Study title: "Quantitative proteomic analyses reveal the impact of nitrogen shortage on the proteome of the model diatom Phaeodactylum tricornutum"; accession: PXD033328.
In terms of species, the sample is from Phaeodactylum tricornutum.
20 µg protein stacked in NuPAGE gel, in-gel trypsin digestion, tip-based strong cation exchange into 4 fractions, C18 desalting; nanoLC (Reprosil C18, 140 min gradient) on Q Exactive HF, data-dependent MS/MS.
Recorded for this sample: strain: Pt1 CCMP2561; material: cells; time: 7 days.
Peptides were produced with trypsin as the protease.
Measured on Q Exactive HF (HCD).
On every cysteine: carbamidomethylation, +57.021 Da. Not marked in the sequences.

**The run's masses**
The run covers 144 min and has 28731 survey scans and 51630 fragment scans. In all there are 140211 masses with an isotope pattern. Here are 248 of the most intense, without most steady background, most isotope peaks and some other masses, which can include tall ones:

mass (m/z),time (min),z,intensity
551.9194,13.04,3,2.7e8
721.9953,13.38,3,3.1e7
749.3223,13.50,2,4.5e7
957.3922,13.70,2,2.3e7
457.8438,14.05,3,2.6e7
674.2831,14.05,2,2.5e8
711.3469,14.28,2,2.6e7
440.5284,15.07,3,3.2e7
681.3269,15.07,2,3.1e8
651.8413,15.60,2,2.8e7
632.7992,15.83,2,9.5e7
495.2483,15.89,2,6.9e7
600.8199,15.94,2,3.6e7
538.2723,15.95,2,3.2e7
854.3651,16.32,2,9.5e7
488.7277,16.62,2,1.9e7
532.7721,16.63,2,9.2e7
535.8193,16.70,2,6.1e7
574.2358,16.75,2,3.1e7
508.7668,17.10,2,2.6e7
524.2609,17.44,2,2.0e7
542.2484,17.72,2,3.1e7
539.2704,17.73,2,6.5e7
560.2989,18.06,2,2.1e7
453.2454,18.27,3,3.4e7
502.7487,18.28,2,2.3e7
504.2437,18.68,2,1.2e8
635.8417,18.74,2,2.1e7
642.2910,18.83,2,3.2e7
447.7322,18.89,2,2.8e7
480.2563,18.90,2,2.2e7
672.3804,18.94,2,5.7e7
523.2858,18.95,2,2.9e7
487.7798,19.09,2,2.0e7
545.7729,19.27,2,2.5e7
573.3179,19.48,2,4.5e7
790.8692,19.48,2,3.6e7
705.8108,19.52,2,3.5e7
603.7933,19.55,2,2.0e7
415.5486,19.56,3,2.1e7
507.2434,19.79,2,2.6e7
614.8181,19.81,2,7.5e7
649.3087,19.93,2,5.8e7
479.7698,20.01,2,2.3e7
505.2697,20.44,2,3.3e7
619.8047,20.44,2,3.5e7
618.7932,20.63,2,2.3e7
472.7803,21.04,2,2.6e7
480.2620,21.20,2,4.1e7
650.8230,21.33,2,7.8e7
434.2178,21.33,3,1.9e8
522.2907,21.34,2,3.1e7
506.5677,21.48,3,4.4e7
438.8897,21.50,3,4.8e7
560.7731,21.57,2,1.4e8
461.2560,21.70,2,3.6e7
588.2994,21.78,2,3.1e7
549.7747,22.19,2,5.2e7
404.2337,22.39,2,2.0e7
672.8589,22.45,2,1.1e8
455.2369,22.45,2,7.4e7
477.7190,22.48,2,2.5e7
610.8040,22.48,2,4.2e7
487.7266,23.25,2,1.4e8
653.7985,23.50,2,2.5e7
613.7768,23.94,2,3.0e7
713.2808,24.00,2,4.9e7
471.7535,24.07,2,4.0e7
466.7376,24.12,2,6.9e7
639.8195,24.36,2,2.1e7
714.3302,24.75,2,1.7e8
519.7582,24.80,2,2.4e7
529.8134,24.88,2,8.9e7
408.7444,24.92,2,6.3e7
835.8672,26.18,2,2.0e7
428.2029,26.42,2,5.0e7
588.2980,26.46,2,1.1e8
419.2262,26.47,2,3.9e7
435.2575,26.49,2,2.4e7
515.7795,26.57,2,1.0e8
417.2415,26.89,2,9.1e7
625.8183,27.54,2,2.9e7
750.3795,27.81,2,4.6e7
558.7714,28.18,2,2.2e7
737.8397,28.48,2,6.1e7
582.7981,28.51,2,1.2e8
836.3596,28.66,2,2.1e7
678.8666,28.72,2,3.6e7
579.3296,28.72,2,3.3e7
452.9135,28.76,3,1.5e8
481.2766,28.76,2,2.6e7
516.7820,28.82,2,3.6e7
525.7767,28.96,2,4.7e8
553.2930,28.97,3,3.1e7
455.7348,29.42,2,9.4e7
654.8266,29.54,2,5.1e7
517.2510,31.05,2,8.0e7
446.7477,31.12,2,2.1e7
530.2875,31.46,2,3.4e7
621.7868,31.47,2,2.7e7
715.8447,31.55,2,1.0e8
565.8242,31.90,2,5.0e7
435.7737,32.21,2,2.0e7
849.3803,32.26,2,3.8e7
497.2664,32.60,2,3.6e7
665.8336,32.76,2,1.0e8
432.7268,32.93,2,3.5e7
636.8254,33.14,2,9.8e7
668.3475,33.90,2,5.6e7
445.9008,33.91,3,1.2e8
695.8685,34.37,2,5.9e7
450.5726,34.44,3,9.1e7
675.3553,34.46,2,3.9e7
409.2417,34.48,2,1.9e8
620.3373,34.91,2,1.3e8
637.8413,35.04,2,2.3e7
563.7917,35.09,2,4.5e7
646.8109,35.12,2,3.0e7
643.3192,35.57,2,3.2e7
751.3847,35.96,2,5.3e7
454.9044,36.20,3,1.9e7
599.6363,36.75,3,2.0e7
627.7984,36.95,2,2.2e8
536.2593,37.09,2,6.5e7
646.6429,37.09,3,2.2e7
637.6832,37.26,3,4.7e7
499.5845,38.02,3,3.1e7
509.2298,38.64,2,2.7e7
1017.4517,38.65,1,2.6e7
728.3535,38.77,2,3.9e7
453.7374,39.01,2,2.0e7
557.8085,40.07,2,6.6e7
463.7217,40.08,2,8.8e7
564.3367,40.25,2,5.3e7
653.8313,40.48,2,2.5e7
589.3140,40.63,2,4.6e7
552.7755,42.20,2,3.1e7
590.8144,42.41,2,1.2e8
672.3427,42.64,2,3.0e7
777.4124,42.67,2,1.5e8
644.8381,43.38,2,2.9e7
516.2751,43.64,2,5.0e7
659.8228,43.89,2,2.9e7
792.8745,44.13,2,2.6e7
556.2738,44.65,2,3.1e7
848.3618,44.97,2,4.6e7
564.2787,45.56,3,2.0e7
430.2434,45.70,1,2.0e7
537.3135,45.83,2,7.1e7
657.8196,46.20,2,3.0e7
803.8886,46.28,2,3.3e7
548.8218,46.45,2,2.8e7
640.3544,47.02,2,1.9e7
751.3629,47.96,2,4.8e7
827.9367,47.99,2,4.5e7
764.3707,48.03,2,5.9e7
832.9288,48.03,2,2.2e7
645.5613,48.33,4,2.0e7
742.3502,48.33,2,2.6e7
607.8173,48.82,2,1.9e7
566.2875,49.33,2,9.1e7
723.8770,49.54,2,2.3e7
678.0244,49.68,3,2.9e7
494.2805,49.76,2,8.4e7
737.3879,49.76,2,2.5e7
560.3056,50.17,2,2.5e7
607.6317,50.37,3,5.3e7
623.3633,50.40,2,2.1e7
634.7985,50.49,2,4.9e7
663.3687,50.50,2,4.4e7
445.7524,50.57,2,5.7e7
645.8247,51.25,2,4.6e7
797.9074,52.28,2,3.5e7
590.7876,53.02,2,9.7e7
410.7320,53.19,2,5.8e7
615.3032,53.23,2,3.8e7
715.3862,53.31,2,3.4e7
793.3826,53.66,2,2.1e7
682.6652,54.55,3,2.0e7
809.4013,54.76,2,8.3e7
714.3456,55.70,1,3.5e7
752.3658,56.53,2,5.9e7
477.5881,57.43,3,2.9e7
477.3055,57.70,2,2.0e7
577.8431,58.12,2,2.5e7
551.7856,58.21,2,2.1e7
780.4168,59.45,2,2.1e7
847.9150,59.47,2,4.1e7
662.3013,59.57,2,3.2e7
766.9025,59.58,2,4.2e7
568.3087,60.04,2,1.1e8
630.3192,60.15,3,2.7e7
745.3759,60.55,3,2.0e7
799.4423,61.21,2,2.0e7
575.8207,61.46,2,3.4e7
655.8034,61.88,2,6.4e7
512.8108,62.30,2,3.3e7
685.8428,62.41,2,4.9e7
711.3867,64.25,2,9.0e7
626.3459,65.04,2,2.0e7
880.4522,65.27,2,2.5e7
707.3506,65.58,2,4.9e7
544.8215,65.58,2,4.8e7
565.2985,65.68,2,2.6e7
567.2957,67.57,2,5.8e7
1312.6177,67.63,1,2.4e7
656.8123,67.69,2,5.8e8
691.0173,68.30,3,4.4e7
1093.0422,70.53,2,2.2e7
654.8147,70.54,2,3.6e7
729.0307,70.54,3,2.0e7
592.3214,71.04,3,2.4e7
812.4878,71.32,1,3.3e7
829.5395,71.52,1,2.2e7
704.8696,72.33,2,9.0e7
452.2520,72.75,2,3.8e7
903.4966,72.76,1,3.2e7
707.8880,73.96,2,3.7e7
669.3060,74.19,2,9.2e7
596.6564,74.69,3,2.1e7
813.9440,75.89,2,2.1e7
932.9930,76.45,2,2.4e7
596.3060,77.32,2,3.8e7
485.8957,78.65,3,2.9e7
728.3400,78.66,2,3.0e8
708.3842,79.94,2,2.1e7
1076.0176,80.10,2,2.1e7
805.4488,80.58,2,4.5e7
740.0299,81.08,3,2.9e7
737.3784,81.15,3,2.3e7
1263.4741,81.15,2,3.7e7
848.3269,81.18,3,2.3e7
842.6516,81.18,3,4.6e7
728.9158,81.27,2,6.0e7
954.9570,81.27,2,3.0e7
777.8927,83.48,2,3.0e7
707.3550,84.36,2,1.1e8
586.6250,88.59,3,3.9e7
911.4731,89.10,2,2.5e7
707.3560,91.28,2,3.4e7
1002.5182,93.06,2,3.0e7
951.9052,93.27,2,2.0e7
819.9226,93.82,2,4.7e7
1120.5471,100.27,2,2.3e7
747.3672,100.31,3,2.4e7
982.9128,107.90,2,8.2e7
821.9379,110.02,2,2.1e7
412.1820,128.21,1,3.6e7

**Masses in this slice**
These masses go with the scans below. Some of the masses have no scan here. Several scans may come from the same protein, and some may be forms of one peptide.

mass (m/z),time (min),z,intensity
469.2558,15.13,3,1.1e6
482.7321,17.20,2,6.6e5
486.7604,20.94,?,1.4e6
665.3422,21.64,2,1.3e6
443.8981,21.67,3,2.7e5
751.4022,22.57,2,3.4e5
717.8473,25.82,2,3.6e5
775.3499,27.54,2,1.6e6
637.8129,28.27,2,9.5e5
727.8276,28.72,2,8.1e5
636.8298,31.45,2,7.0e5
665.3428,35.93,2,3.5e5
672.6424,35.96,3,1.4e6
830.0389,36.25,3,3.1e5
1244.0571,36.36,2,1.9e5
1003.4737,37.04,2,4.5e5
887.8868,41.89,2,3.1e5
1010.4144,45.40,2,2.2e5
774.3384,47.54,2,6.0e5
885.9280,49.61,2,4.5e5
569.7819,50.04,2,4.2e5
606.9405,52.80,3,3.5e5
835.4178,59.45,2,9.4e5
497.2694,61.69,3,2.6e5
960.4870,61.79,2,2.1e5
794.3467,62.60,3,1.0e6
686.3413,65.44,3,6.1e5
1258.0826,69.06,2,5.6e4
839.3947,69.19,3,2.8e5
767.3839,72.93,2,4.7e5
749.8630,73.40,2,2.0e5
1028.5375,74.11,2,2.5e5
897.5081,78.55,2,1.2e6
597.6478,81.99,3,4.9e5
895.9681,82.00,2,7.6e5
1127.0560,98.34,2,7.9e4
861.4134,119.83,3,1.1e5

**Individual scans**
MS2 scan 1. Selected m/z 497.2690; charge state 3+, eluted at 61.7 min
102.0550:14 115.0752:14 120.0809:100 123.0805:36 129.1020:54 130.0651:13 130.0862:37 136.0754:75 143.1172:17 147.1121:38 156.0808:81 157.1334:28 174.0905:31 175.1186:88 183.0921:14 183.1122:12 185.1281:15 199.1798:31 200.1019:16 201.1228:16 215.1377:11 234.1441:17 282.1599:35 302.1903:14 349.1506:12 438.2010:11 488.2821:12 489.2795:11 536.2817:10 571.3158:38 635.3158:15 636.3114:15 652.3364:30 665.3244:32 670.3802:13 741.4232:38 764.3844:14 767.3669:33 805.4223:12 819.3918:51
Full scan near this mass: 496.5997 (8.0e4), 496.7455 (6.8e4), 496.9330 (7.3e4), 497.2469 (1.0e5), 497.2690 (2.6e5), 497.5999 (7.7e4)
Proposed peptide: IAEAAGAVAVM[+15.9949]ALER picked at isotope +2 (0.75)
Protein: pyridoxal 5'-phosphate synthase (glutamine hydrolyzing) (PTTT1_LOCUS23187, A0A8J9S9A2), if the peptide is right
Peak labels: y1 at 175.1186, y4 at 488.2821, y5 at 635.3158, y7 at 805.4223, y13^2+ at 652.3364, b2 at 185.1281, y5-CH4SO at 571.3158, y7-CH4SO at 741.4232, a2 at 157.1334, immonium E at 102.0550

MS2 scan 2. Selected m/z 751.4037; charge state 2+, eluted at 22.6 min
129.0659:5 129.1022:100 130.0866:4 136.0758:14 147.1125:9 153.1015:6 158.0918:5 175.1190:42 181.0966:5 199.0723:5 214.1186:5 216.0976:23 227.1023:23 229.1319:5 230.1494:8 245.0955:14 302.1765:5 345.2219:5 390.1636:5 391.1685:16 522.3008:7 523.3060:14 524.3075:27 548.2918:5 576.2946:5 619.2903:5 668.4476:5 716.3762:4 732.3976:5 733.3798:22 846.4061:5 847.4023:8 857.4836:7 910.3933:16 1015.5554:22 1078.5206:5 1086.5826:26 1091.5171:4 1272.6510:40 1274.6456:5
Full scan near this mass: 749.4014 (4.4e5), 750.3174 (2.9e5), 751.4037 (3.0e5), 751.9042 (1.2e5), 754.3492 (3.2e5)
Proposed peptide: TKGEAGTGNIVEAVR (0.90)
Protein: pyridoxal 5'-phosphate synthase (glutamine hydrolyzing) (PTTT1_LOCUS23187, A0A8J9S9A2)
Peak labels: y1 at 175.1190, y3 at 345.2219, y8 at 857.4836, y10 at 1015.5554, y11 at 1086.5826, y13 at 1272.6510, b2 at 230.1494, y1-NH3 at 158.0918, int GTG at 216.0976

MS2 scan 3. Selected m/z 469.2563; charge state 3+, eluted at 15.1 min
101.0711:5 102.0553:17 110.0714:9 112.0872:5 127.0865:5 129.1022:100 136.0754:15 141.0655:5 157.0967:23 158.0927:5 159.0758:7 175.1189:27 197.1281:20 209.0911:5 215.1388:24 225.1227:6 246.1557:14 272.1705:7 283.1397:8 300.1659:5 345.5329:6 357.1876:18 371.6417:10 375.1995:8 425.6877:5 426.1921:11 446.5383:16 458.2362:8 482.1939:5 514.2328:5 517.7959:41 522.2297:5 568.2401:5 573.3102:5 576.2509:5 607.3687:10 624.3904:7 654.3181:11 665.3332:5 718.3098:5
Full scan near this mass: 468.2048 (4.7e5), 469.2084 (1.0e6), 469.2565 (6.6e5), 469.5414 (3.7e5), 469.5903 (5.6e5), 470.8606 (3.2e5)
Proposed peptide: ELEPGQQPVRPR (0.90)
Protein: Tyrosine specific protein phosphatases domain-containing protein (PHATRDRAFT_45376, B7FXG9)
Peak labels: y1 at 175.1189, y2 at 272.1705, y5 at 624.3904, y9^2+ at 517.7959, y9^3+ at 345.5329, b6 at 654.3181, y1-NH3 at 158.0927, y5-NH3 at 607.3687, y10-H2O^2+ at 573.3102, b2-H2O at 225.1227, a1 at 102.0553, a2 at 215.1388, int PGQ at 283.1397, immonium Q at 101.0711, immonium R-NH3 at 112.0872

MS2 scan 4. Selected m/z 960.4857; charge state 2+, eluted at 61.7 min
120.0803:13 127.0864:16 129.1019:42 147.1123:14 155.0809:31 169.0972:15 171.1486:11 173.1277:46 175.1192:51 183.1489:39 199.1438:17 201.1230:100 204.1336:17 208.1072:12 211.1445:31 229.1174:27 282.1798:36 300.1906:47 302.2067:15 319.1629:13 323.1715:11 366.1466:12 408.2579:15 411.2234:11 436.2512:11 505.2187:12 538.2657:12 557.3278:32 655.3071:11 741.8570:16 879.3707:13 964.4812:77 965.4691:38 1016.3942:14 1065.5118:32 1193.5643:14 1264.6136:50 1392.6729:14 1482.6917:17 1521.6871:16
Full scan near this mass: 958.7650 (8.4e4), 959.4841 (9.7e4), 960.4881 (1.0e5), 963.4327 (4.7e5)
Proposed peptide: TVVVEQAQTPSLETFDR (0.99)
Protein: Pentacotripeptide-repeat region of PRORP domain-containing protein (PTTT1_LOCUS33289, A0A8J9X487)
Peak labels: y1 at 175.1192, y4 at 538.2657, y8 at 964.4812, y9 at 1065.5118, y10 at 1193.5643, y11 at 1264.6136, y12 at 1392.6729, b2 at 201.1230, b3 at 300.1906, b3-H2O at 282.1798, a2 at 173.1277, int VV-CO at 171.1486, int VV at 199.1438, int VE at 229.1174, immonium F at 120.0803

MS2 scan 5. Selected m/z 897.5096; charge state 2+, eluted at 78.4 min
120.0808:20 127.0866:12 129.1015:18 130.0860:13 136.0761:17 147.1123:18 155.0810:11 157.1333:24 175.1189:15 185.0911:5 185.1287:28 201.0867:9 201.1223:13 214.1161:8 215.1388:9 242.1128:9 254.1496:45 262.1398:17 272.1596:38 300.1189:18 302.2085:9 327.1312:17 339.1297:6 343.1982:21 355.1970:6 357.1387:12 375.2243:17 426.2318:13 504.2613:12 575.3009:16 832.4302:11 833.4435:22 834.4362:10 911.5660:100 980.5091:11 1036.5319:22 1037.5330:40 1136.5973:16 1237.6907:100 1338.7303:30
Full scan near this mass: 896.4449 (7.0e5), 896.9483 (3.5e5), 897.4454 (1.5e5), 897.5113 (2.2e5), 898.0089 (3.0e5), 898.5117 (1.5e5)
Proposed peptide: ASLALTPNDPVVVVSGVR (0.90)
Protein: acetyl-CoA C-acyltransferase (PTTT1_LOCUS8188, A0A8J9SFU2)
Peak labels: y1 at 175.1189, y9 at 911.5660, y12 at 1237.6907, y13 at 1338.7303, b3 at 272.1596, b4 at 343.1982, b10 at 980.5091, b3-H2O at 254.1496, int LA-CO at 157.1333, int LA at 185.1287, int SL at 201.1223, int LT at 215.1388, int PND at 327.1312, int LTPN at 426.2318

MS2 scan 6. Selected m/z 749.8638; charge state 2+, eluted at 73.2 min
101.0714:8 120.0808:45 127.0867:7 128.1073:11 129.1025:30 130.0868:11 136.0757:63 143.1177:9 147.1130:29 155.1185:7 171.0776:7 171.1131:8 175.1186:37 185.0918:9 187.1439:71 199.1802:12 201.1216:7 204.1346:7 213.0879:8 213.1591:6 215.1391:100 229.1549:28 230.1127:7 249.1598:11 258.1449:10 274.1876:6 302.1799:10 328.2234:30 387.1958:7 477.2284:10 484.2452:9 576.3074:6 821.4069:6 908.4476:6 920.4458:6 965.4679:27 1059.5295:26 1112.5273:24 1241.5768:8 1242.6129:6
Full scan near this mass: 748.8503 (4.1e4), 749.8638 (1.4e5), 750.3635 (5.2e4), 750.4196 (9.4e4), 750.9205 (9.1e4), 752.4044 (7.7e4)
Proposed peptide: SGIEFGSAFVEAER (0.90)
Protein: DSBA-like thioredoxin domain-containing protein (PTTT1_LOCUS1151, A0A8J9S1C3)
Peak labels: y1 at 175.1186, y7 at 821.4069, y8 at 908.4476, y9 at 965.4679, y10 at 1112.5273, y11 at 1241.5768, b3 at 258.1449, immonium F at 120.0808

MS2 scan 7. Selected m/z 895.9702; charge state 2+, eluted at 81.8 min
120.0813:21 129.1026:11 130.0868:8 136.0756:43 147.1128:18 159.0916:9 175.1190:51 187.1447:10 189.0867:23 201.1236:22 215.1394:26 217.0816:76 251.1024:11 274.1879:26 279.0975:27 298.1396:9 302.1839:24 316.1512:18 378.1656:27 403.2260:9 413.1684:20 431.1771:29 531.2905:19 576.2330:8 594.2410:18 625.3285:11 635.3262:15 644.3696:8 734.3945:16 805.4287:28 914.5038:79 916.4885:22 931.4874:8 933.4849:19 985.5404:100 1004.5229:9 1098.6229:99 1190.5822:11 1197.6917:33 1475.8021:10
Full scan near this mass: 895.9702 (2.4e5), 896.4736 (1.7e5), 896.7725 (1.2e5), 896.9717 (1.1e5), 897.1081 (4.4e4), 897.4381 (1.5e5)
Proposed peptide: SEVDYVIAGNVIQEVR (0.99)
Protein: acetyl-CoA C-acyltransferase (PTTT1_LOCUS8188, A0A8J9SFU2)
Peak labels: y1 at 175.1190, y2 at 274.1879, y3 at 403.2260, y4 at 531.2905, y5 at 644.3696, y8 at 914.5038, y9 at 985.5404, y10 at 1098.6229, y11 at 1197.6917, y13 at 1475.8021, b2 at 217.0816, b3 at 316.1512, b4 at 431.1771, b5 at 594.2410, b3-H2O at 298.1396, b4-H2O at 413.1684, b5-H2O at 576.2330, a2 at 189.0867, int DY-CO at 251.1024, int DY at 279.0975, int VDY at 378.1656, immonium Y at 136.0756

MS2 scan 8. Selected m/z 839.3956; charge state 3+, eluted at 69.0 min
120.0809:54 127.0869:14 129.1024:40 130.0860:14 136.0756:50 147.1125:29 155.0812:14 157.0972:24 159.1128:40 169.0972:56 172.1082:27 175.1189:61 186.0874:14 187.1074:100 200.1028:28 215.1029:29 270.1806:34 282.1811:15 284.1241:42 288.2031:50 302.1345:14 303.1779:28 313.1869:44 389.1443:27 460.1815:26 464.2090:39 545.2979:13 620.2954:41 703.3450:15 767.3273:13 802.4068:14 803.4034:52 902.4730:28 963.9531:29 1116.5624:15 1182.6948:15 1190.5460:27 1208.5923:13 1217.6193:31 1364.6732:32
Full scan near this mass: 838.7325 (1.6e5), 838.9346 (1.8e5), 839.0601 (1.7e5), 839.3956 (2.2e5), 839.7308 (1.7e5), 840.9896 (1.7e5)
Proposed peptide: DVSVETPAIANYTTGEVM[+15.9949]GVSSDR picked at isotope +2 (0.85)
Protein: acetyl-CoA C-acyltransferase (PTTT1_LOCUS8188, A0A8J9SFU2)
Peak labels: y1 at 175.1189, y4 at 464.2090, y6 at 620.2954, y7 at 767.3273, b2 at 215.1029, b3 at 302.1345, y8-CH4SO at 802.4068, b3-H2O at 284.1241, a2 at 187.1074, int PAI at 282.1811, immonium Y at 136.0756, y8-CH4SO 13C at 803.4034

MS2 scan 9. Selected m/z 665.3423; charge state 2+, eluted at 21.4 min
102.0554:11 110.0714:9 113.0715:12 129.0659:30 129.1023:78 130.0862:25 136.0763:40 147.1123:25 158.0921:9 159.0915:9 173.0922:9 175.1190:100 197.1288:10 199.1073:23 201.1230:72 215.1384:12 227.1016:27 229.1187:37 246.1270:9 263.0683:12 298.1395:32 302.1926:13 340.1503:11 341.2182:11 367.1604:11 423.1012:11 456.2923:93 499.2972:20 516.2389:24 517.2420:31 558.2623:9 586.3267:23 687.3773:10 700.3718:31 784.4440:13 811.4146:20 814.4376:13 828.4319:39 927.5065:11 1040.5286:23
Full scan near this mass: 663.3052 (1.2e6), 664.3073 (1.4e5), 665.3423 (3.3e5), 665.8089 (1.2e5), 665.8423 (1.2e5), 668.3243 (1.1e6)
Proposed peptide: DLSSVQNSPVQR (0.99)
Protein: Tyrosine specific protein phosphatases domain-containing protein (PHATRDRAFT_45376, B7FXG9)
Peak labels: y1 at 175.1190, y4 at 499.2972, y5 at 586.3267, y6 at 700.3718, y7 at 828.4319, y8 at 927.5065, b2 at 229.1187, y1-NH3 at 158.0921, y7-NH3 at 811.4146, b3-H2O at 298.1395, a2 at 201.1230

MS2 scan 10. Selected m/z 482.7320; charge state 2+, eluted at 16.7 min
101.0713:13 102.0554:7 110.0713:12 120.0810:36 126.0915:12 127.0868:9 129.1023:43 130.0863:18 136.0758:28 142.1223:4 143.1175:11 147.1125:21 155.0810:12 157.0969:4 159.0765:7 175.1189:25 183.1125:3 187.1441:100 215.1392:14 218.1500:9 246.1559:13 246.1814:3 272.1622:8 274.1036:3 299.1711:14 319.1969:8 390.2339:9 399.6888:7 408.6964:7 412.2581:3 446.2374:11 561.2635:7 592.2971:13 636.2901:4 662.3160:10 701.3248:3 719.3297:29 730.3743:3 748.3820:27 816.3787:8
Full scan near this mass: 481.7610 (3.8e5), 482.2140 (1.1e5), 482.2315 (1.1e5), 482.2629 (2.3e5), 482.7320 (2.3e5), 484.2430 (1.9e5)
Proposed peptide: no reliable match
Seems to contain ions of: TLGVSDATAK, charge 2, m/z 481.76; its peaks: y1 at 147.1125, b2 at 215.1392, y2 at 218.1500, b3 at 272.1622, y3 at 319.1969, y4 at 390.2339, y6 at 592.2971, y8 at 748.3820

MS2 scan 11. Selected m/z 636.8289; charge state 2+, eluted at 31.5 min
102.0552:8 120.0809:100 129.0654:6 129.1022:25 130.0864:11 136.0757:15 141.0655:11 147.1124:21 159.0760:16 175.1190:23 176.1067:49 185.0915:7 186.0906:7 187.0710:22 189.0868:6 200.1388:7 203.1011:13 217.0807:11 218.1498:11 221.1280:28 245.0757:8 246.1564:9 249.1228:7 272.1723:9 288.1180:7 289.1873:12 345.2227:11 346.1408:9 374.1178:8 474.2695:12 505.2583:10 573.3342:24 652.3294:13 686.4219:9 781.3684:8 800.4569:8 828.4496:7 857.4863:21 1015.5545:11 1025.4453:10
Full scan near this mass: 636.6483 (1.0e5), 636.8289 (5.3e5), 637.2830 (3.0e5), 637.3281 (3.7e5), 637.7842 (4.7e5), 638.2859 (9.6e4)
Against scan 2, this peptide measures about 229.15 Da lighter. Recurring here: that scan's y1, y3, y8 and y10.
Proposed peptide: GEAGTGNIVEAVR (0.99)
Protein: pyridoxal 5'-phosphate synthase (glutamine hydrolyzing) (PTTT1_LOCUS23187, A0A8J9S9A2)
Peak labels: y1 at 175.1190, y3 at 345.2227, y4 at 474.2695, y5 at 573.3342, y6 at 686.4219, y7 at 800.4569, y8 at 857.4863, y10 at 1015.5545, b2 at 187.0710, a2 at 159.0760, immonium E at 102.0552

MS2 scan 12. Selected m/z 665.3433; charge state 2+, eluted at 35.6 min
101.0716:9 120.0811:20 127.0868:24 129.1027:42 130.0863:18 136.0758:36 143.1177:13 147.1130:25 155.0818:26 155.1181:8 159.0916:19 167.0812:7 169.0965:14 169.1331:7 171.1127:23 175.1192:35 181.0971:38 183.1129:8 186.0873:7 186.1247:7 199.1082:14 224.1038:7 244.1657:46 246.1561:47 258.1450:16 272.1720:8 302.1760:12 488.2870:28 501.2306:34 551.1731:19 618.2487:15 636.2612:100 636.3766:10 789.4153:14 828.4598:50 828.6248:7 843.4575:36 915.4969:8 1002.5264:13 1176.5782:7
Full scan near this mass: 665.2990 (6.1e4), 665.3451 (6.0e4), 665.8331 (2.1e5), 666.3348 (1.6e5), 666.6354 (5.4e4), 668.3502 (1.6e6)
Proposed peptide: VANGQASVDPFPK (0.90)
Protein: Homoserine dehydrogenase (PTTT1_LOCUS41550, A0A8J9X791)
Peak labels: y1 at 147.1130, y2 at 244.1657, y4 at 488.2870, y7 at 789.4153, b2 at 171.1127, y1-H2O at 129.1027, y1-NH3 at 130.0863, a2 at 143.1177, int ASV at 258.1450, immonium Q at 101.0716, immonium F at 120.0811

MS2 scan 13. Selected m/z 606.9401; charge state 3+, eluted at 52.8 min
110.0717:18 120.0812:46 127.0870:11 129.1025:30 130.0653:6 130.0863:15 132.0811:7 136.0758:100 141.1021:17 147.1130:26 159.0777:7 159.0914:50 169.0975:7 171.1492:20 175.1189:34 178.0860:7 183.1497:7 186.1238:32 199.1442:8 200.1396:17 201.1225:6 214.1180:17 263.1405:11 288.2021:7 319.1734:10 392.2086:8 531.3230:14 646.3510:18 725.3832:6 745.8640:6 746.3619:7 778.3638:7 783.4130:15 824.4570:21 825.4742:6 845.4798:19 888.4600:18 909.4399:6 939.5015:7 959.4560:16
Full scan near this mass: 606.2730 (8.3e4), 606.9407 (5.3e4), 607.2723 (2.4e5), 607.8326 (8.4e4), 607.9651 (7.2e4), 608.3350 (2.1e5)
Proposed peptide: YGWDDDGAGVHDVIGSR (0.90)
Protein: DUF1989 domain-containing protein (PTTT1_LOCUS34624, A0A8J9TH24)
Peak labels: y1 at 175.1189, y3 at 319.1734, y5 at 531.3230, y6 at 646.3510, y7 at 783.4130, y7^2+ at 392.2086, y9 at 939.5015, immonium H at 110.0717, immonium Y at 136.0758, immonium W at 159.0914

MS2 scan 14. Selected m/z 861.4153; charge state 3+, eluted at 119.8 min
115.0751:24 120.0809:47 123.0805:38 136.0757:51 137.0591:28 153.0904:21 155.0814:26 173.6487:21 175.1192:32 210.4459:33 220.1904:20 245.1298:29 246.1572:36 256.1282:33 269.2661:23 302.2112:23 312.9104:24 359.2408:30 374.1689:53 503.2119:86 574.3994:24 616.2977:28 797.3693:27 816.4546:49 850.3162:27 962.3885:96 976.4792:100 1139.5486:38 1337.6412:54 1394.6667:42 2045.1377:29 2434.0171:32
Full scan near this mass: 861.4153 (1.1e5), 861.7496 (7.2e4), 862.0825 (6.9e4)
Proposed peptide: ACDPFEELLLGPTYCSQEILAR (0.90)
Protein: acetyl-CoA C-acyltransferase (PTTT1_LOCUS8188, A0A8J9SFU2)
Peak labels: y1 at 175.1192, y2 at 246.1572, y3 at 359.2408, y7 at 816.4546, y8 at 976.4792, y9 at 1139.5486, y11 at 1337.6412, y12 at 1394.6667, b8 at 962.3885, int GP at 155.0814, int PF at 245.1298, int GPT at 256.1282, int PFE at 374.1689, int PFEE at 503.2119, int PFEEL at 616.2977, immonium F at 120.0809, immonium Y at 136.0757

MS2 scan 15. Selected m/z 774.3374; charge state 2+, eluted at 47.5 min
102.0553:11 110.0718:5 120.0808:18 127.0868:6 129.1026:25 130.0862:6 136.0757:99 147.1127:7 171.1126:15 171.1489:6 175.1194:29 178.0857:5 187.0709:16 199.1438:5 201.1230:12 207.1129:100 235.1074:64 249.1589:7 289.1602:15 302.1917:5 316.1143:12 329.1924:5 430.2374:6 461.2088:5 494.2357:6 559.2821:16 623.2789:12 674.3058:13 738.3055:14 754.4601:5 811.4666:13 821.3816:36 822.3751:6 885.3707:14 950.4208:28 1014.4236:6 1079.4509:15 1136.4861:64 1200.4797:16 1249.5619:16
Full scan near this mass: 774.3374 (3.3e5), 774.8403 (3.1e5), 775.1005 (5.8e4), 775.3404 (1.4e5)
Proposed peptide: AYLGEEFDETAM[+15.9949]R (0.99)
Protein: MHD domain-containing protein (AP2mu, B7FSB1)
Peak labels: y1 at 175.1194, y4 at 494.2357, y5 at 623.2789, y6 at 738.3055, y7 at 885.3707, y8 at 1014.4236, y10 at 1200.4797, b2 at 235.1074, y3-CH4SO at 329.1924, y4-CH4SO at 430.2374, y5-CH4SO at 559.2821, y6-CH4SO at 674.3058, y8-CH4SO at 950.4208, y10-CH4SO at 1136.4861, y11-CH4SO at 1249.5619, a2 at 207.1129, int LG at 171.1126, int GE at 187.0709, int GEE at 316.1143, immonium E at 102.0553, immonium F at 120.0808, immonium Y at 136.0757

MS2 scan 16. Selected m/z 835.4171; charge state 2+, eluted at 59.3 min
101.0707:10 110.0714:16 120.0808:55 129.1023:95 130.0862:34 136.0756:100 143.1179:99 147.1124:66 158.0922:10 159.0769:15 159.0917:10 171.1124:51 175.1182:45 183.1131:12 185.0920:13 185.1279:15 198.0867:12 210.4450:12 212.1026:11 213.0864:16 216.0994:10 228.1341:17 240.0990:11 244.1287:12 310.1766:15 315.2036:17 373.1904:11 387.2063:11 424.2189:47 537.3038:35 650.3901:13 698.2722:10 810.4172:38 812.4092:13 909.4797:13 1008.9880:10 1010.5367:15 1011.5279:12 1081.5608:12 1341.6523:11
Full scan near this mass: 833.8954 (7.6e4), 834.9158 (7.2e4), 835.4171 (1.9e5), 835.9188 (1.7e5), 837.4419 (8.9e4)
Proposed peptide: unassigned

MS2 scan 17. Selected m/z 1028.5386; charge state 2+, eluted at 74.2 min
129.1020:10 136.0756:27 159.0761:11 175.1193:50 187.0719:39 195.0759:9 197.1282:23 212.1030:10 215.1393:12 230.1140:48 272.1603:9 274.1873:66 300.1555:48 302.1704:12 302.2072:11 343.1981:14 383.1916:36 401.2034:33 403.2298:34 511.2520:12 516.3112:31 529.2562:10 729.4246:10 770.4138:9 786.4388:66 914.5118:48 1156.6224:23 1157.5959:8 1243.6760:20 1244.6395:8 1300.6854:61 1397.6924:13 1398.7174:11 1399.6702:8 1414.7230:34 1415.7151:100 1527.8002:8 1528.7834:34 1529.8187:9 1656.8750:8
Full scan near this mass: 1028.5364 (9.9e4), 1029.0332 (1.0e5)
Proposed peptide: DAITQLNGSELQGNVIEVR (0.99)
Protein: RRM domain-containing protein (PHATRDRAFT_51303, B7GER2)
Peak labels: y1 at 175.1193, y2 at 274.1873, y3 at 403.2298, y4 at 516.3112, y6 at 729.4246, y7 at 786.4388, y8 at 914.5118, y10 at 1156.6224, y11 at 1243.6760, y12 at 1300.6854, y13 at 1414.7230, y14 at 1527.8002, b2 at 187.0719, b3 at 300.1555, b4 at 401.2034, b5 at 529.2562, y13-NH3 at 1397.6924, b4-H2O at 383.1916, b5-H2O at 511.2520, a2 at 159.0761, a3 at 272.1603, int IT-H2O at 197.1282, int TQ-H2O at 212.1030, int IT at 215.1393, int TQ at 230.1140, int ITQ at 343.1981

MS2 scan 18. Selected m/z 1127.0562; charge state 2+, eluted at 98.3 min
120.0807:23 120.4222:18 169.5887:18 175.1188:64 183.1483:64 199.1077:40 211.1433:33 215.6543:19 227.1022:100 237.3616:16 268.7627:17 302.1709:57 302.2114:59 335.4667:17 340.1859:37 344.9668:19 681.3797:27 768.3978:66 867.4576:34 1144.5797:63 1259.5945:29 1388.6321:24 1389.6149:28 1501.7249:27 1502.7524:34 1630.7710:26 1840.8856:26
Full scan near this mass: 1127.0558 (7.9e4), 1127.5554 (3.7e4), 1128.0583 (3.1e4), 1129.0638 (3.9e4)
Proposed peptide: VSPEPLELEDNYVSPFYVR (0.99)
Protein: Homoserine dehydrogenase (PTTT1_LOCUS41550, A0A8J9X791)
Peak labels: y1 at 175.1188, y5 at 681.3797, y6 at 768.3978, y7 at 867.4576, y9 at 1144.5797, y10 at 1259.5945, y11 at 1388.6321, y12 at 1501.7249, y13 at 1630.7710, y15 at 1840.8856, int PL-CO at 183.1483, int PE-CO at 199.1077, int PL at 211.1433, int PE at 227.1022, int EPL at 340.1859, immonium F at 120.0807

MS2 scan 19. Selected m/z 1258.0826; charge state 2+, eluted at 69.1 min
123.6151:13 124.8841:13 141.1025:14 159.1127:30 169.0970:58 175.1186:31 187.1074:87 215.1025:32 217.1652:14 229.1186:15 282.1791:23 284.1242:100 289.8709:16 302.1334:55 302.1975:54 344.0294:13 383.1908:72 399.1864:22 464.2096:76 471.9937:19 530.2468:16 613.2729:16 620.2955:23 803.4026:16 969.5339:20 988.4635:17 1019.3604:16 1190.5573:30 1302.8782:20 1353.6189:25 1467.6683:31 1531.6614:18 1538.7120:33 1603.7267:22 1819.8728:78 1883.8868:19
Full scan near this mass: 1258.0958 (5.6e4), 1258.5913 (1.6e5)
Proposed peptide: DVSVETPAIANYTTGEVM[+15.9949]GVSSDR picked at isotope +1 (0.90)
Protein: acetyl-CoA C-acyltransferase (PTTT1_LOCUS8188, A0A8J9SFU2)
Peak labels: y1 at 175.1186, y4 at 464.2096, y6 at 620.2955, y14 at 1531.6614, y18 at 1883.8868, b2 at 215.1025, b3 at 302.1334, b5 at 530.2468, y10-CH4SO at 988.4635, y12-CH4SO at 1190.5573, y13-CH4SO at 1353.6189, y14-CH4SO at 1467.6683, y15-CH4SO at 1538.7120, y18-CH4SO at 1819.8728, b3-H2O at 284.1242, b4-H2O at 383.1908, b6-H2O at 613.2729, a2 at 187.1074, int PA-CO at 141.1025, int PA at 169.0970, int VE at 229.1186, int PAI at 282.1791, int ETPA at 399.1864

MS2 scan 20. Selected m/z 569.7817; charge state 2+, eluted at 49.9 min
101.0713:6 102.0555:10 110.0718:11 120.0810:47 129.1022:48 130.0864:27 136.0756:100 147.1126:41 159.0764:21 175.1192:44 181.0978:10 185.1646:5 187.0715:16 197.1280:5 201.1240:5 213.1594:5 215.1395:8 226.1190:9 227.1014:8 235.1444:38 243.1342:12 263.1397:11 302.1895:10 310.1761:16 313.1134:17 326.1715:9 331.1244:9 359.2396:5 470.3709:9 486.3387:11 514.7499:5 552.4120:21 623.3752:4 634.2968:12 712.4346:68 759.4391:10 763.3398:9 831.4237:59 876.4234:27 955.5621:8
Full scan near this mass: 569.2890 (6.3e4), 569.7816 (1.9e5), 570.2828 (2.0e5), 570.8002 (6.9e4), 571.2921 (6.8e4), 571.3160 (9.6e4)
Proposed peptide: YVLELCADR (0.95)
Protein: Tyrosine specific protein phosphatases domain-containing protein (PHATRDRAFT_45376, B7FXG9)
Peak labels: y1 at 175.1192, y5 at 634.2968, y6 at 763.3398, y7 at 876.4234, b2 at 263.1397, a2 at 235.1444, immonium E at 102.0555, immonium Y at 136.0756

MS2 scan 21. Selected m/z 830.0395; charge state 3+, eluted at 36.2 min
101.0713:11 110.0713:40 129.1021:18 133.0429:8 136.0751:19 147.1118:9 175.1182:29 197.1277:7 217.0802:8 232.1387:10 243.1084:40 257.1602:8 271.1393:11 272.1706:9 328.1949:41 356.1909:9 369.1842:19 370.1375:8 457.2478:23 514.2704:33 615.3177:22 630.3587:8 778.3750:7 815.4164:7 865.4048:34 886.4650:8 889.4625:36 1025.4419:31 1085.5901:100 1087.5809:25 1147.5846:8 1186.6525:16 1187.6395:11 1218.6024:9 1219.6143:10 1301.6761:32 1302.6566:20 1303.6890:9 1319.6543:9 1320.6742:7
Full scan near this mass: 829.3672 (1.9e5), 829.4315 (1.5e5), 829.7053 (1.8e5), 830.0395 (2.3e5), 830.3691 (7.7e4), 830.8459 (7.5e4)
Proposed peptide: GSGNAIVVTSENM[+15.9949]NACSYTGPGAGR picked at isotope +2 (0.75) or GSGNAIVVTSEN[+0.9840]M[+15.9949]NACSYTGPGAGR picked at isotope +1 (0.05) or GSGNAIVVTSENM[+15.9949]N[+0.9840]ACSYTGPGAGR picked at isotope +1 (0.05)
Protein: Homoserine dehydrogenase (PTTT1_LOCUS41550, A0A8J9X791)
Peak labels (top candidate): y1 at 175.1182, y2 at 232.1387, y5 at 457.2478, y6 at 514.2704, y7 at 615.3177, y8 at 778.3750, y9 at 865.4048, y10 at 1025.4419, b10 at 886.4650, b5-NH3 at 370.1375, int GNA at 243.1084, int GNAI at 356.1909, immonium C(cam) at 133.0429, immonium Y at 136.0751

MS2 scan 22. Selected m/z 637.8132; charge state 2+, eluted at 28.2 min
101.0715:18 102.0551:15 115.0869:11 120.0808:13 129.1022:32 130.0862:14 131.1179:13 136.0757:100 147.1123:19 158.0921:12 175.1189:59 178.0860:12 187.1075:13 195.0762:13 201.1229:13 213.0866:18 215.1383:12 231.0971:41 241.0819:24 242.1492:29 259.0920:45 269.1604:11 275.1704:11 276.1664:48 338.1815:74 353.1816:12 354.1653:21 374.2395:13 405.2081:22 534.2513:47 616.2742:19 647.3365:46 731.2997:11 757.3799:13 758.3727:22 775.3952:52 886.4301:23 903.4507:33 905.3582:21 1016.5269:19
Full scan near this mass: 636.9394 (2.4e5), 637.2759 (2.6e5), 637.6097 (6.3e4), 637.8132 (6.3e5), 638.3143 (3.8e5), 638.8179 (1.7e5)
Proposed peptide: EELQQIEETR (0.99)
Protein: Uncharacterized protein (PTTT1_LOCUS49215, A0A8J9SFY0)
Peak labels: y1 at 175.1189, y2 at 276.1664, y3 at 405.2081, y4 at 534.2513, y5 at 647.3365, y6 at 775.3952, y7 at 903.4507, y8 at 1016.5269, b2 at 259.0920, y1-NH3 at 158.0921, y6-H2O at 757.3799, y6-NH3 at 758.3727, y7-NH3 at 886.4301, b2-H2O at 241.0819, b3-H2O at 354.1653, a1 at 102.0551, a2 at 231.0971, int LQ at 242.1492, immonium Q at 101.0715

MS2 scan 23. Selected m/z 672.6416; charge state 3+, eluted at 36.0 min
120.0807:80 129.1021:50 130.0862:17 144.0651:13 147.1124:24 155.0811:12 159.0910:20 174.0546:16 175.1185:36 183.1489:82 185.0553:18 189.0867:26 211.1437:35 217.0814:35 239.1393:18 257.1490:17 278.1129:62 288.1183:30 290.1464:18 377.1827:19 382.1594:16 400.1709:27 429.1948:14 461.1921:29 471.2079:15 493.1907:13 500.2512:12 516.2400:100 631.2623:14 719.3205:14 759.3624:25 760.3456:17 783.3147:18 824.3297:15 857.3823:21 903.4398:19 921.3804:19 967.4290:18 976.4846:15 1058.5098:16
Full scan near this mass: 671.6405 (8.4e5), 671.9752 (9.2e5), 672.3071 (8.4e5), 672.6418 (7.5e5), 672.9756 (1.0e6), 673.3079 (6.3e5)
Proposed peptide: unknown

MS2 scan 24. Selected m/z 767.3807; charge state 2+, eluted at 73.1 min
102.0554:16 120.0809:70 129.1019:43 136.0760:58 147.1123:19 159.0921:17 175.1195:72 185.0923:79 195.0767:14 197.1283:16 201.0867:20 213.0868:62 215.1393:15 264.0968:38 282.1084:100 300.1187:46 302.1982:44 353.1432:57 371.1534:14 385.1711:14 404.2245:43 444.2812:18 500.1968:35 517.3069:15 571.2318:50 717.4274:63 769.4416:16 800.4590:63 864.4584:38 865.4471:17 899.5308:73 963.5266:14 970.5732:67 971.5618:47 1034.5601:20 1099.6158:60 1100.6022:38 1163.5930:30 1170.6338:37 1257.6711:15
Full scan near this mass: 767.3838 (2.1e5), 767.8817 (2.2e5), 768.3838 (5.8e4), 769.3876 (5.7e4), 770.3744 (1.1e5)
Proposed peptide: DPSAEAVM[+15.9949]SLLTQR (0.99)
Protein: Nudix hydrolase domain-containing protein (PTTT1_LOCUS1639, A0A8J9WZC2)
Peak labels: y1 at 175.1195, y3 at 404.2245, y4 at 517.3069, y6 at 717.4274, y7 at 864.4584, y8 at 963.5266, y9 at 1034.5601, y10 at 1163.5930, b2 at 213.0868, b3 at 300.1187, b4 at 371.1534, b5 at 500.1968, b6 at 571.2318, y7-CH4SO at 800.4590, y8-CH4SO at 899.5308, y12-CH4SO at 1257.6711, b2-H2O at 195.0767, b3-H2O at 282.1084, b4-H2O at 353.1432, a2 at 185.0923, int LT-H2O at 197.1283, int AE at 201.0867, int LT at 215.1393, int PSAE at 385.1711, immonium E at 102.0554

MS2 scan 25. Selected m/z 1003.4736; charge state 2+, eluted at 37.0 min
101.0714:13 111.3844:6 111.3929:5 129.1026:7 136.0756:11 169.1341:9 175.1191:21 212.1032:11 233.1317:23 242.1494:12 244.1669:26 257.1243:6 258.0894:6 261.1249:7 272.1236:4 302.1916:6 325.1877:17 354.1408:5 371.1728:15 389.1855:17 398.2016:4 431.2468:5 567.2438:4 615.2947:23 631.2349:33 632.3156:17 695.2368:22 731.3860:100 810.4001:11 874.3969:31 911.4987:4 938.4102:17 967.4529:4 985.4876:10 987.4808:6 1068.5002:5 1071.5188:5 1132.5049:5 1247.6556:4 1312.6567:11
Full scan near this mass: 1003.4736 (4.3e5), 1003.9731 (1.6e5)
Proposed peptide: KPSVDIDDCTFHRCVR picked at isotope +1 (0.60)
Protein: MHD domain-containing protein (AP2mu, B7FSB1), if the peptide is right
Peak labels: y1 at 175.1191

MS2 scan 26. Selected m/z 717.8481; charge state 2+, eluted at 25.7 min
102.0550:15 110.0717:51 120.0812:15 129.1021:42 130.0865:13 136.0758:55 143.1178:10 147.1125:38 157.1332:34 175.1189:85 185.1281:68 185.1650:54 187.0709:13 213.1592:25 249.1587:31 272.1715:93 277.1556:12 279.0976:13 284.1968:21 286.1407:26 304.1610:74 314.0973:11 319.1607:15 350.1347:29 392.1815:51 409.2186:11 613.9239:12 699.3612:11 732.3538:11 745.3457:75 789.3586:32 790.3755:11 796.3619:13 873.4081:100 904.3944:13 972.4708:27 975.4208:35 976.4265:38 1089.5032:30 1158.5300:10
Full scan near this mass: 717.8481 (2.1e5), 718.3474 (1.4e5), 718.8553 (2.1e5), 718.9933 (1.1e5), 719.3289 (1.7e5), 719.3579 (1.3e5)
Proposed peptide: IYDAVGAPASADER (0.99)
Protein: Uncharacterized protein (PTTT1_LOCUS44371, A0A8J9X784)
Peak labels: y1 at 175.1189, y2 at 304.1610, y7 at 745.3457, y9 at 873.4081, y10 at 972.4708, y12 at 1158.5300, b2 at 277.1556, b3 at 392.1815, a2 at 249.1587, int DAV at 286.1407, int YDA at 350.1347, immonium E at 102.0550, immonium Y at 136.0758

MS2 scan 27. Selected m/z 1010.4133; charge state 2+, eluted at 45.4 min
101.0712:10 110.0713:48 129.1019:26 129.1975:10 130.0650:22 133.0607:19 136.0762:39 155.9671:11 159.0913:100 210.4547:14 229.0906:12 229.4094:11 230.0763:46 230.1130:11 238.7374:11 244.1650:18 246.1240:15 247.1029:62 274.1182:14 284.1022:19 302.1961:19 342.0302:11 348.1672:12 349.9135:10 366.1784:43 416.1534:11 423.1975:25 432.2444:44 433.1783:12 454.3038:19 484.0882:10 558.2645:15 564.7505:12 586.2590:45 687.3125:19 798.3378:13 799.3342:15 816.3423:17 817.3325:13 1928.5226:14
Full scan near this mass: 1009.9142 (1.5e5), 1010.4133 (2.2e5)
Proposed peptide: DLHGYTETQM[+15.9949]YGSSWNN picked at isotope +1 (0.99)
Protein: pyridoxal 5'-phosphate synthase (glutamine hydrolyzing) (PTTT1_LOCUS23187, A0A8J9S9A2)
Peak labels: y1 at 133.0607, y2 at 247.1029, y3 at 433.1783, b3 at 366.1784, b4 at 423.1975, b5 at 586.2590, b6 at 687.3125, b7 at 816.3423, y2-H2O at 229.0906, y2-NH3 at 230.0763, y3-NH3 at 416.1534, b3-H2O at 348.1672, b7-H2O at 798.3378, a5 at 558.2645, int TQ at 230.1130, int SW-CO at 246.1240, int SW at 274.1182, immonium Q at 101.0712, immonium H at 110.0713, immonium Y at 136.0762, immonium W at 159.0913, b7-H2O 13C at 799.3342

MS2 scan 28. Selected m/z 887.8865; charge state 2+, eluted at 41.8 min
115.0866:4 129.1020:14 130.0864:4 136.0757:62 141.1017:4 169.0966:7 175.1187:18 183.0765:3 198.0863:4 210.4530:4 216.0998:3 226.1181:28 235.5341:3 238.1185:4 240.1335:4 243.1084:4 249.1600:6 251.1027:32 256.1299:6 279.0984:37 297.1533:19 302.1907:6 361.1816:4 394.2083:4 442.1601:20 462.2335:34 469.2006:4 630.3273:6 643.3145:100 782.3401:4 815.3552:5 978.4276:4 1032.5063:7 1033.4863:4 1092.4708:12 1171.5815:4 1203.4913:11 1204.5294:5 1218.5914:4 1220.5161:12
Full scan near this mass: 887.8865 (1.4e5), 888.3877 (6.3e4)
Proposed peptide: DYYIQNYGDPNAGER (0.99)
Protein: DSBA-like thioredoxin domain-containing protein (PTTT1_LOCUS1151, A0A8J9S1C3)
Peak labels: y1 at 175.1187, y3 at 361.1816, y6 at 643.3145, y8 at 815.3552, y9 at 978.4276, y10 at 1092.4708, y11 at 1220.5161, b2 at 279.0984, b3 at 442.1601, y11-NH3 at 1203.4913, a2 at 251.1027, int QN at 243.1084, int PNAGE at 469.2006, immonium Y at 136.0757

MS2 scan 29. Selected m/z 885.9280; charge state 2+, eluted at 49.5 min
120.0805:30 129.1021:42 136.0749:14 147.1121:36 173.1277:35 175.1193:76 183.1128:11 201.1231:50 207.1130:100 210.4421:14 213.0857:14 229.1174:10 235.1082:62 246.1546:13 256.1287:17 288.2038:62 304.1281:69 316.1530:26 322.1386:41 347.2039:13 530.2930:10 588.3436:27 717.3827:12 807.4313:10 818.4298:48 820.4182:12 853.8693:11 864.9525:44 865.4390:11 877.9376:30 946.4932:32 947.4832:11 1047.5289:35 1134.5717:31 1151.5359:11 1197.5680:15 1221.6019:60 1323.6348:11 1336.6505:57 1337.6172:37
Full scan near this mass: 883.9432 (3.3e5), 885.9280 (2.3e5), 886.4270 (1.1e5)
Proposed peptide: SFSLDSSTQTEQLTAR (0.99)
Protein: SHSP domain-containing protein (PHATRDRAFT_46448, B7G195)
Peak labels: y1 at 175.1193, y2 at 246.1546, y3 at 347.2039, y5 at 588.3436, y6 at 717.3827, y7 at 818.4298, y8 at 946.4932, y9 at 1047.5289, y10 at 1134.5717, y11 at 1221.6019, y12 at 1336.6505, b2 at 235.1082, b3 at 322.1386, b3-H2O at 304.1281, a2 at 207.1130, int SL-CO at 173.1277, int SL-H2O at 183.1128, int SL at 201.1231, int LD at 229.1174, immonium F at 120.0805

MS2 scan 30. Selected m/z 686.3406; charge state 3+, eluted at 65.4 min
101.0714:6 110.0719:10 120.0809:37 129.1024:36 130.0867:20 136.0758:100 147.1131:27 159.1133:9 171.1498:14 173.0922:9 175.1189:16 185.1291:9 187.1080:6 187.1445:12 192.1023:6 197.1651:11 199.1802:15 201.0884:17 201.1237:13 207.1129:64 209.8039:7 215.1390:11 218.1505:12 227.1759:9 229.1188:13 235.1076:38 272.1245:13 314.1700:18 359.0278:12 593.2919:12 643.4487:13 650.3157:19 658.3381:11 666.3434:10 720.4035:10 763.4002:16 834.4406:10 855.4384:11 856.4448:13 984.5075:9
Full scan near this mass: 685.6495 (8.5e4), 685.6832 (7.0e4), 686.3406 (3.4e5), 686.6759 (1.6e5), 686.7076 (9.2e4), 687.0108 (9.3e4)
Proposed peptide: AYLLSDQDEKEVFETAAK (0.60)
Protein: DSBA-like thioredoxin domain-containing protein (PTTT1_LOCUS1151, A0A8J9S1C3), if the peptide is right
Peak labels: y1 at 147.1131, y2 at 218.1505, y6 at 666.3434, b2 at 235.1076, y1-H2O at 129.1024, y1-NH3 at 130.0867, y2-NH3 at 201.1237, y4-NH3^2+ at 187.1080, a2 at 207.1129, int TA at 173.0922, int LL-CO at 199.1802, int LL at 227.1759, int EV at 229.1188, immonium Q at 101.0714, immonium F at 120.0809, immonium Y at 136.0758

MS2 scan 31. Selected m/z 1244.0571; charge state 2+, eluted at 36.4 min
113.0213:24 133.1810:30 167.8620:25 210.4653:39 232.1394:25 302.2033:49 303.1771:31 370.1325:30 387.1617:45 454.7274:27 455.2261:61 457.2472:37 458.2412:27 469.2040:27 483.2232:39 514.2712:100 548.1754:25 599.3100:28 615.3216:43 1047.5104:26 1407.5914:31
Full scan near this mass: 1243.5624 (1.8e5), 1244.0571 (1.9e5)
Proposed peptide: GSGNAIVVTSENM[+15.9949]NACSYTGPGAGR picked at isotope +1 (0.85)
Protein: Homoserine dehydrogenase (PTTT1_LOCUS41550, A0A8J9X791)
Peak labels: y2 at 232.1394, y3 at 303.1771, y5 at 457.2472, y6 at 514.2712, y7 at 615.3216, b5 at 387.1617, b7 at 599.3100, b5-NH3 at 370.1325, b6-NH3 at 483.2232

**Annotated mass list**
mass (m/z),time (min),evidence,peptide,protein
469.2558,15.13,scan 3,ELEPGQQPVRPR,Tyrosine specific protein phosphatases domain-containing protein (B7FXG9)
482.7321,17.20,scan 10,unlabelled,-
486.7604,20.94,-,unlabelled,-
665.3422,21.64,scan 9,DLSSVQNSPVQR,Tyrosine specific protein phosphatases domain-containing protein (B7FXG9)
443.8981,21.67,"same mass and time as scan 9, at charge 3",DLSSVQNSPVQR,Tyrosine specific protein phosphatases domain-containing protein (B7FXG9)
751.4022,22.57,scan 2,TKGEAGTGNIVEAVR,pyridoxal 5'-phosphate synthase (glutamine hydrolyzing) (A0A8J9S9A2)
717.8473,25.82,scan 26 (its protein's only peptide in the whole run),IYDAVGAPASADER,Uncharacterized protein (A0A8J9X784) (rests on one peptide)
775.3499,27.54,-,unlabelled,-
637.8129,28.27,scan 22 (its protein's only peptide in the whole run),EELQQIEETR,Uncharacterized protein (A0A8J9SFY0) (rests on one peptide)
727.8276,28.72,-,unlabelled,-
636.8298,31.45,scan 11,GEAGTGNIVEAVR,pyridoxal 5'-phosphate synthase (glutamine hydrolyzing) (A0A8J9S9A2)
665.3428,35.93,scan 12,VANGQASVDPFPK,Homoserine dehydrogenase (A0A8J9X791)
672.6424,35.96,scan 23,unlabelled,-
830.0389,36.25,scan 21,GSGNAIVVTSENM[+15.9949]NACSYTGPGAGR picked at isotope +2 (uncertain),Homoserine dehydrogenase (A0A8J9X791)
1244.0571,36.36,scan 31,GSGNAIVVTSENM[+15.9949]NACSYTGPGAGR picked at isotope +1,Homoserine dehydrogenase (A0A8J9X791)
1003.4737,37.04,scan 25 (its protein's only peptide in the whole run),KPSVDIDDCTFHRCVR picked at isotope +1 (uncertain),"AP2mu, if the peptide is right (rests on one peptide)"
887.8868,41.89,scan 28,DYYIQNYGDPNAGER,DSBA-like thioredoxin domain-containing protein (A0A8J9S1C3)
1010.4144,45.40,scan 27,DLHGYTETQM[+15.9949]YGSSWNN picked at isotope +1,pyridoxal 5'-phosphate synthase (glutamine hydrolyzing) (A0A8J9S9A2)
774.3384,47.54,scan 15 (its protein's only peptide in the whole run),AYLGEEFDETAM[+15.9949]R,AP2mu (rests on one peptide)
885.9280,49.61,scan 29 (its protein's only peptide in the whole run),SFSLDSSTQTEQLTAR,SHSP domain-containing protein (B7G195) (rests on one peptide)
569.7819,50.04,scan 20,YVLELCADR,Tyrosine specific protein phosphatases domain-containing protein (B7FXG9)
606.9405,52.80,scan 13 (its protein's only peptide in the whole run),YGWDDDGAGVHDVIGSR,DUF1989 domain-containing protein (A0A8J9TH24) (rests on one peptide)
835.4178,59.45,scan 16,unlabelled,-
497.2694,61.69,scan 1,IAEAAGAVAVM[+15.9949]ALER picked at isotope +2 (uncertain),"pyridoxal 5'-phosphate synthase (glutamine hydrolyzing) (A0A8J9S9A2), if the peptide is right"
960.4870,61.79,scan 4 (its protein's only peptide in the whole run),TVVVEQAQTPSLETFDR,Pentacotripeptide-repeat region of PRORP domain-containing protein (A0A8J9X487) (rests on one peptide)
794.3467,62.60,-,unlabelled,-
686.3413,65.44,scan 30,AYLLSDQDEKEVFETAAK (uncertain),"DSBA-like thioredoxin domain-containing protein (A0A8J9S1C3), if the peptide is right"
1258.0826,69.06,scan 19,DVSVETPAIANYTTGEVM[+15.9949]GVSSDR picked at isotope +1,acetyl-CoA C-acyltransferase (A0A8J9SFU2)
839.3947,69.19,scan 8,DVSVETPAIANYTTGEVM[+15.9949]GVSSDR picked at isotope +2,acetyl-CoA C-acyltransferase (A0A8J9SFU2)
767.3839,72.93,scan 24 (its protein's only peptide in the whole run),DPSAEAVM[+15.9949]SLLTQR,Nudix hydrolase domain-containing protein (A0A8J9WZC2) (rests on one peptide)
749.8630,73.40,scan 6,SGIEFGSAFVEAER,DSBA-like thioredoxin domain-containing protein (A0A8J9S1C3)
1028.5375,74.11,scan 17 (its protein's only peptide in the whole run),DAITQLNGSELQGNVIEVR,RRM domain-containing protein (B7GER2) (rests on one peptide)
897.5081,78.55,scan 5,ASLALTPNDPVVVVSGVR,acetyl-CoA C-acyltransferase (A0A8J9SFU2)
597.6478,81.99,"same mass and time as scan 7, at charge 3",SEVDYVIAGNVIQEVR,acetyl-CoA C-acyltransferase (A0A8J9SFU2)
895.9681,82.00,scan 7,SEVDYVIAGNVIQEVR,acetyl-CoA C-acyltransferase (A0A8J9SFU2)
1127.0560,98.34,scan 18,VSPEPLELEDNYVSPFYVR,Homoserine dehydrogenase (A0A8J9X791)
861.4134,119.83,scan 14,ACDPFEELLLGPTYCSQEILAR,acetyl-CoA C-acyltransferase (A0A8J9SFU2)

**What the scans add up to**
- Scans 2, 11 and 27: 3 peptides of pyridoxal 5'-phosphate synthase (glutamine hydrolyzing) (PTTT1_LOCUS23187, A0A8J9S9A2). These scans cover residues 126-140 and 285-301 of its 301 residues. Scan 1 may belong here too.
- Scans 3, 9 and 20: 3 peptides of Tyrosine specific protein phosphatases domain-containing protein (PHATRDRAFT_45376, B7FXG9). These scans cover residues 118-129, 200-211 and 364-372 of its 490 residues.
- Scans 5, 7, 8, 14 and 19: 4 peptides of acetyl-CoA C-acyltransferase (PTTT1_LOCUS8188, A0A8J9SFU2). These scans cover residues 25-42, 77-92, 191-214 and 326-347 of its 457 residues.
- Scans 6 and 28: 2 peptides of DSBA-like thioredoxin domain-containing protein (PTTT1_LOCUS1151, A0A8J9S1C3). These scans cover residues 103-117 and 129-142 of its 268 residues. Scan 30 may belong here too.
- Scans 12, 18, 21 and 31: 3 peptides of Homoserine dehydrogenase (PTTT1_LOCUS41550, A0A8J9X791). These scans cover residues 292-316 and 330-361 of its 437 residues.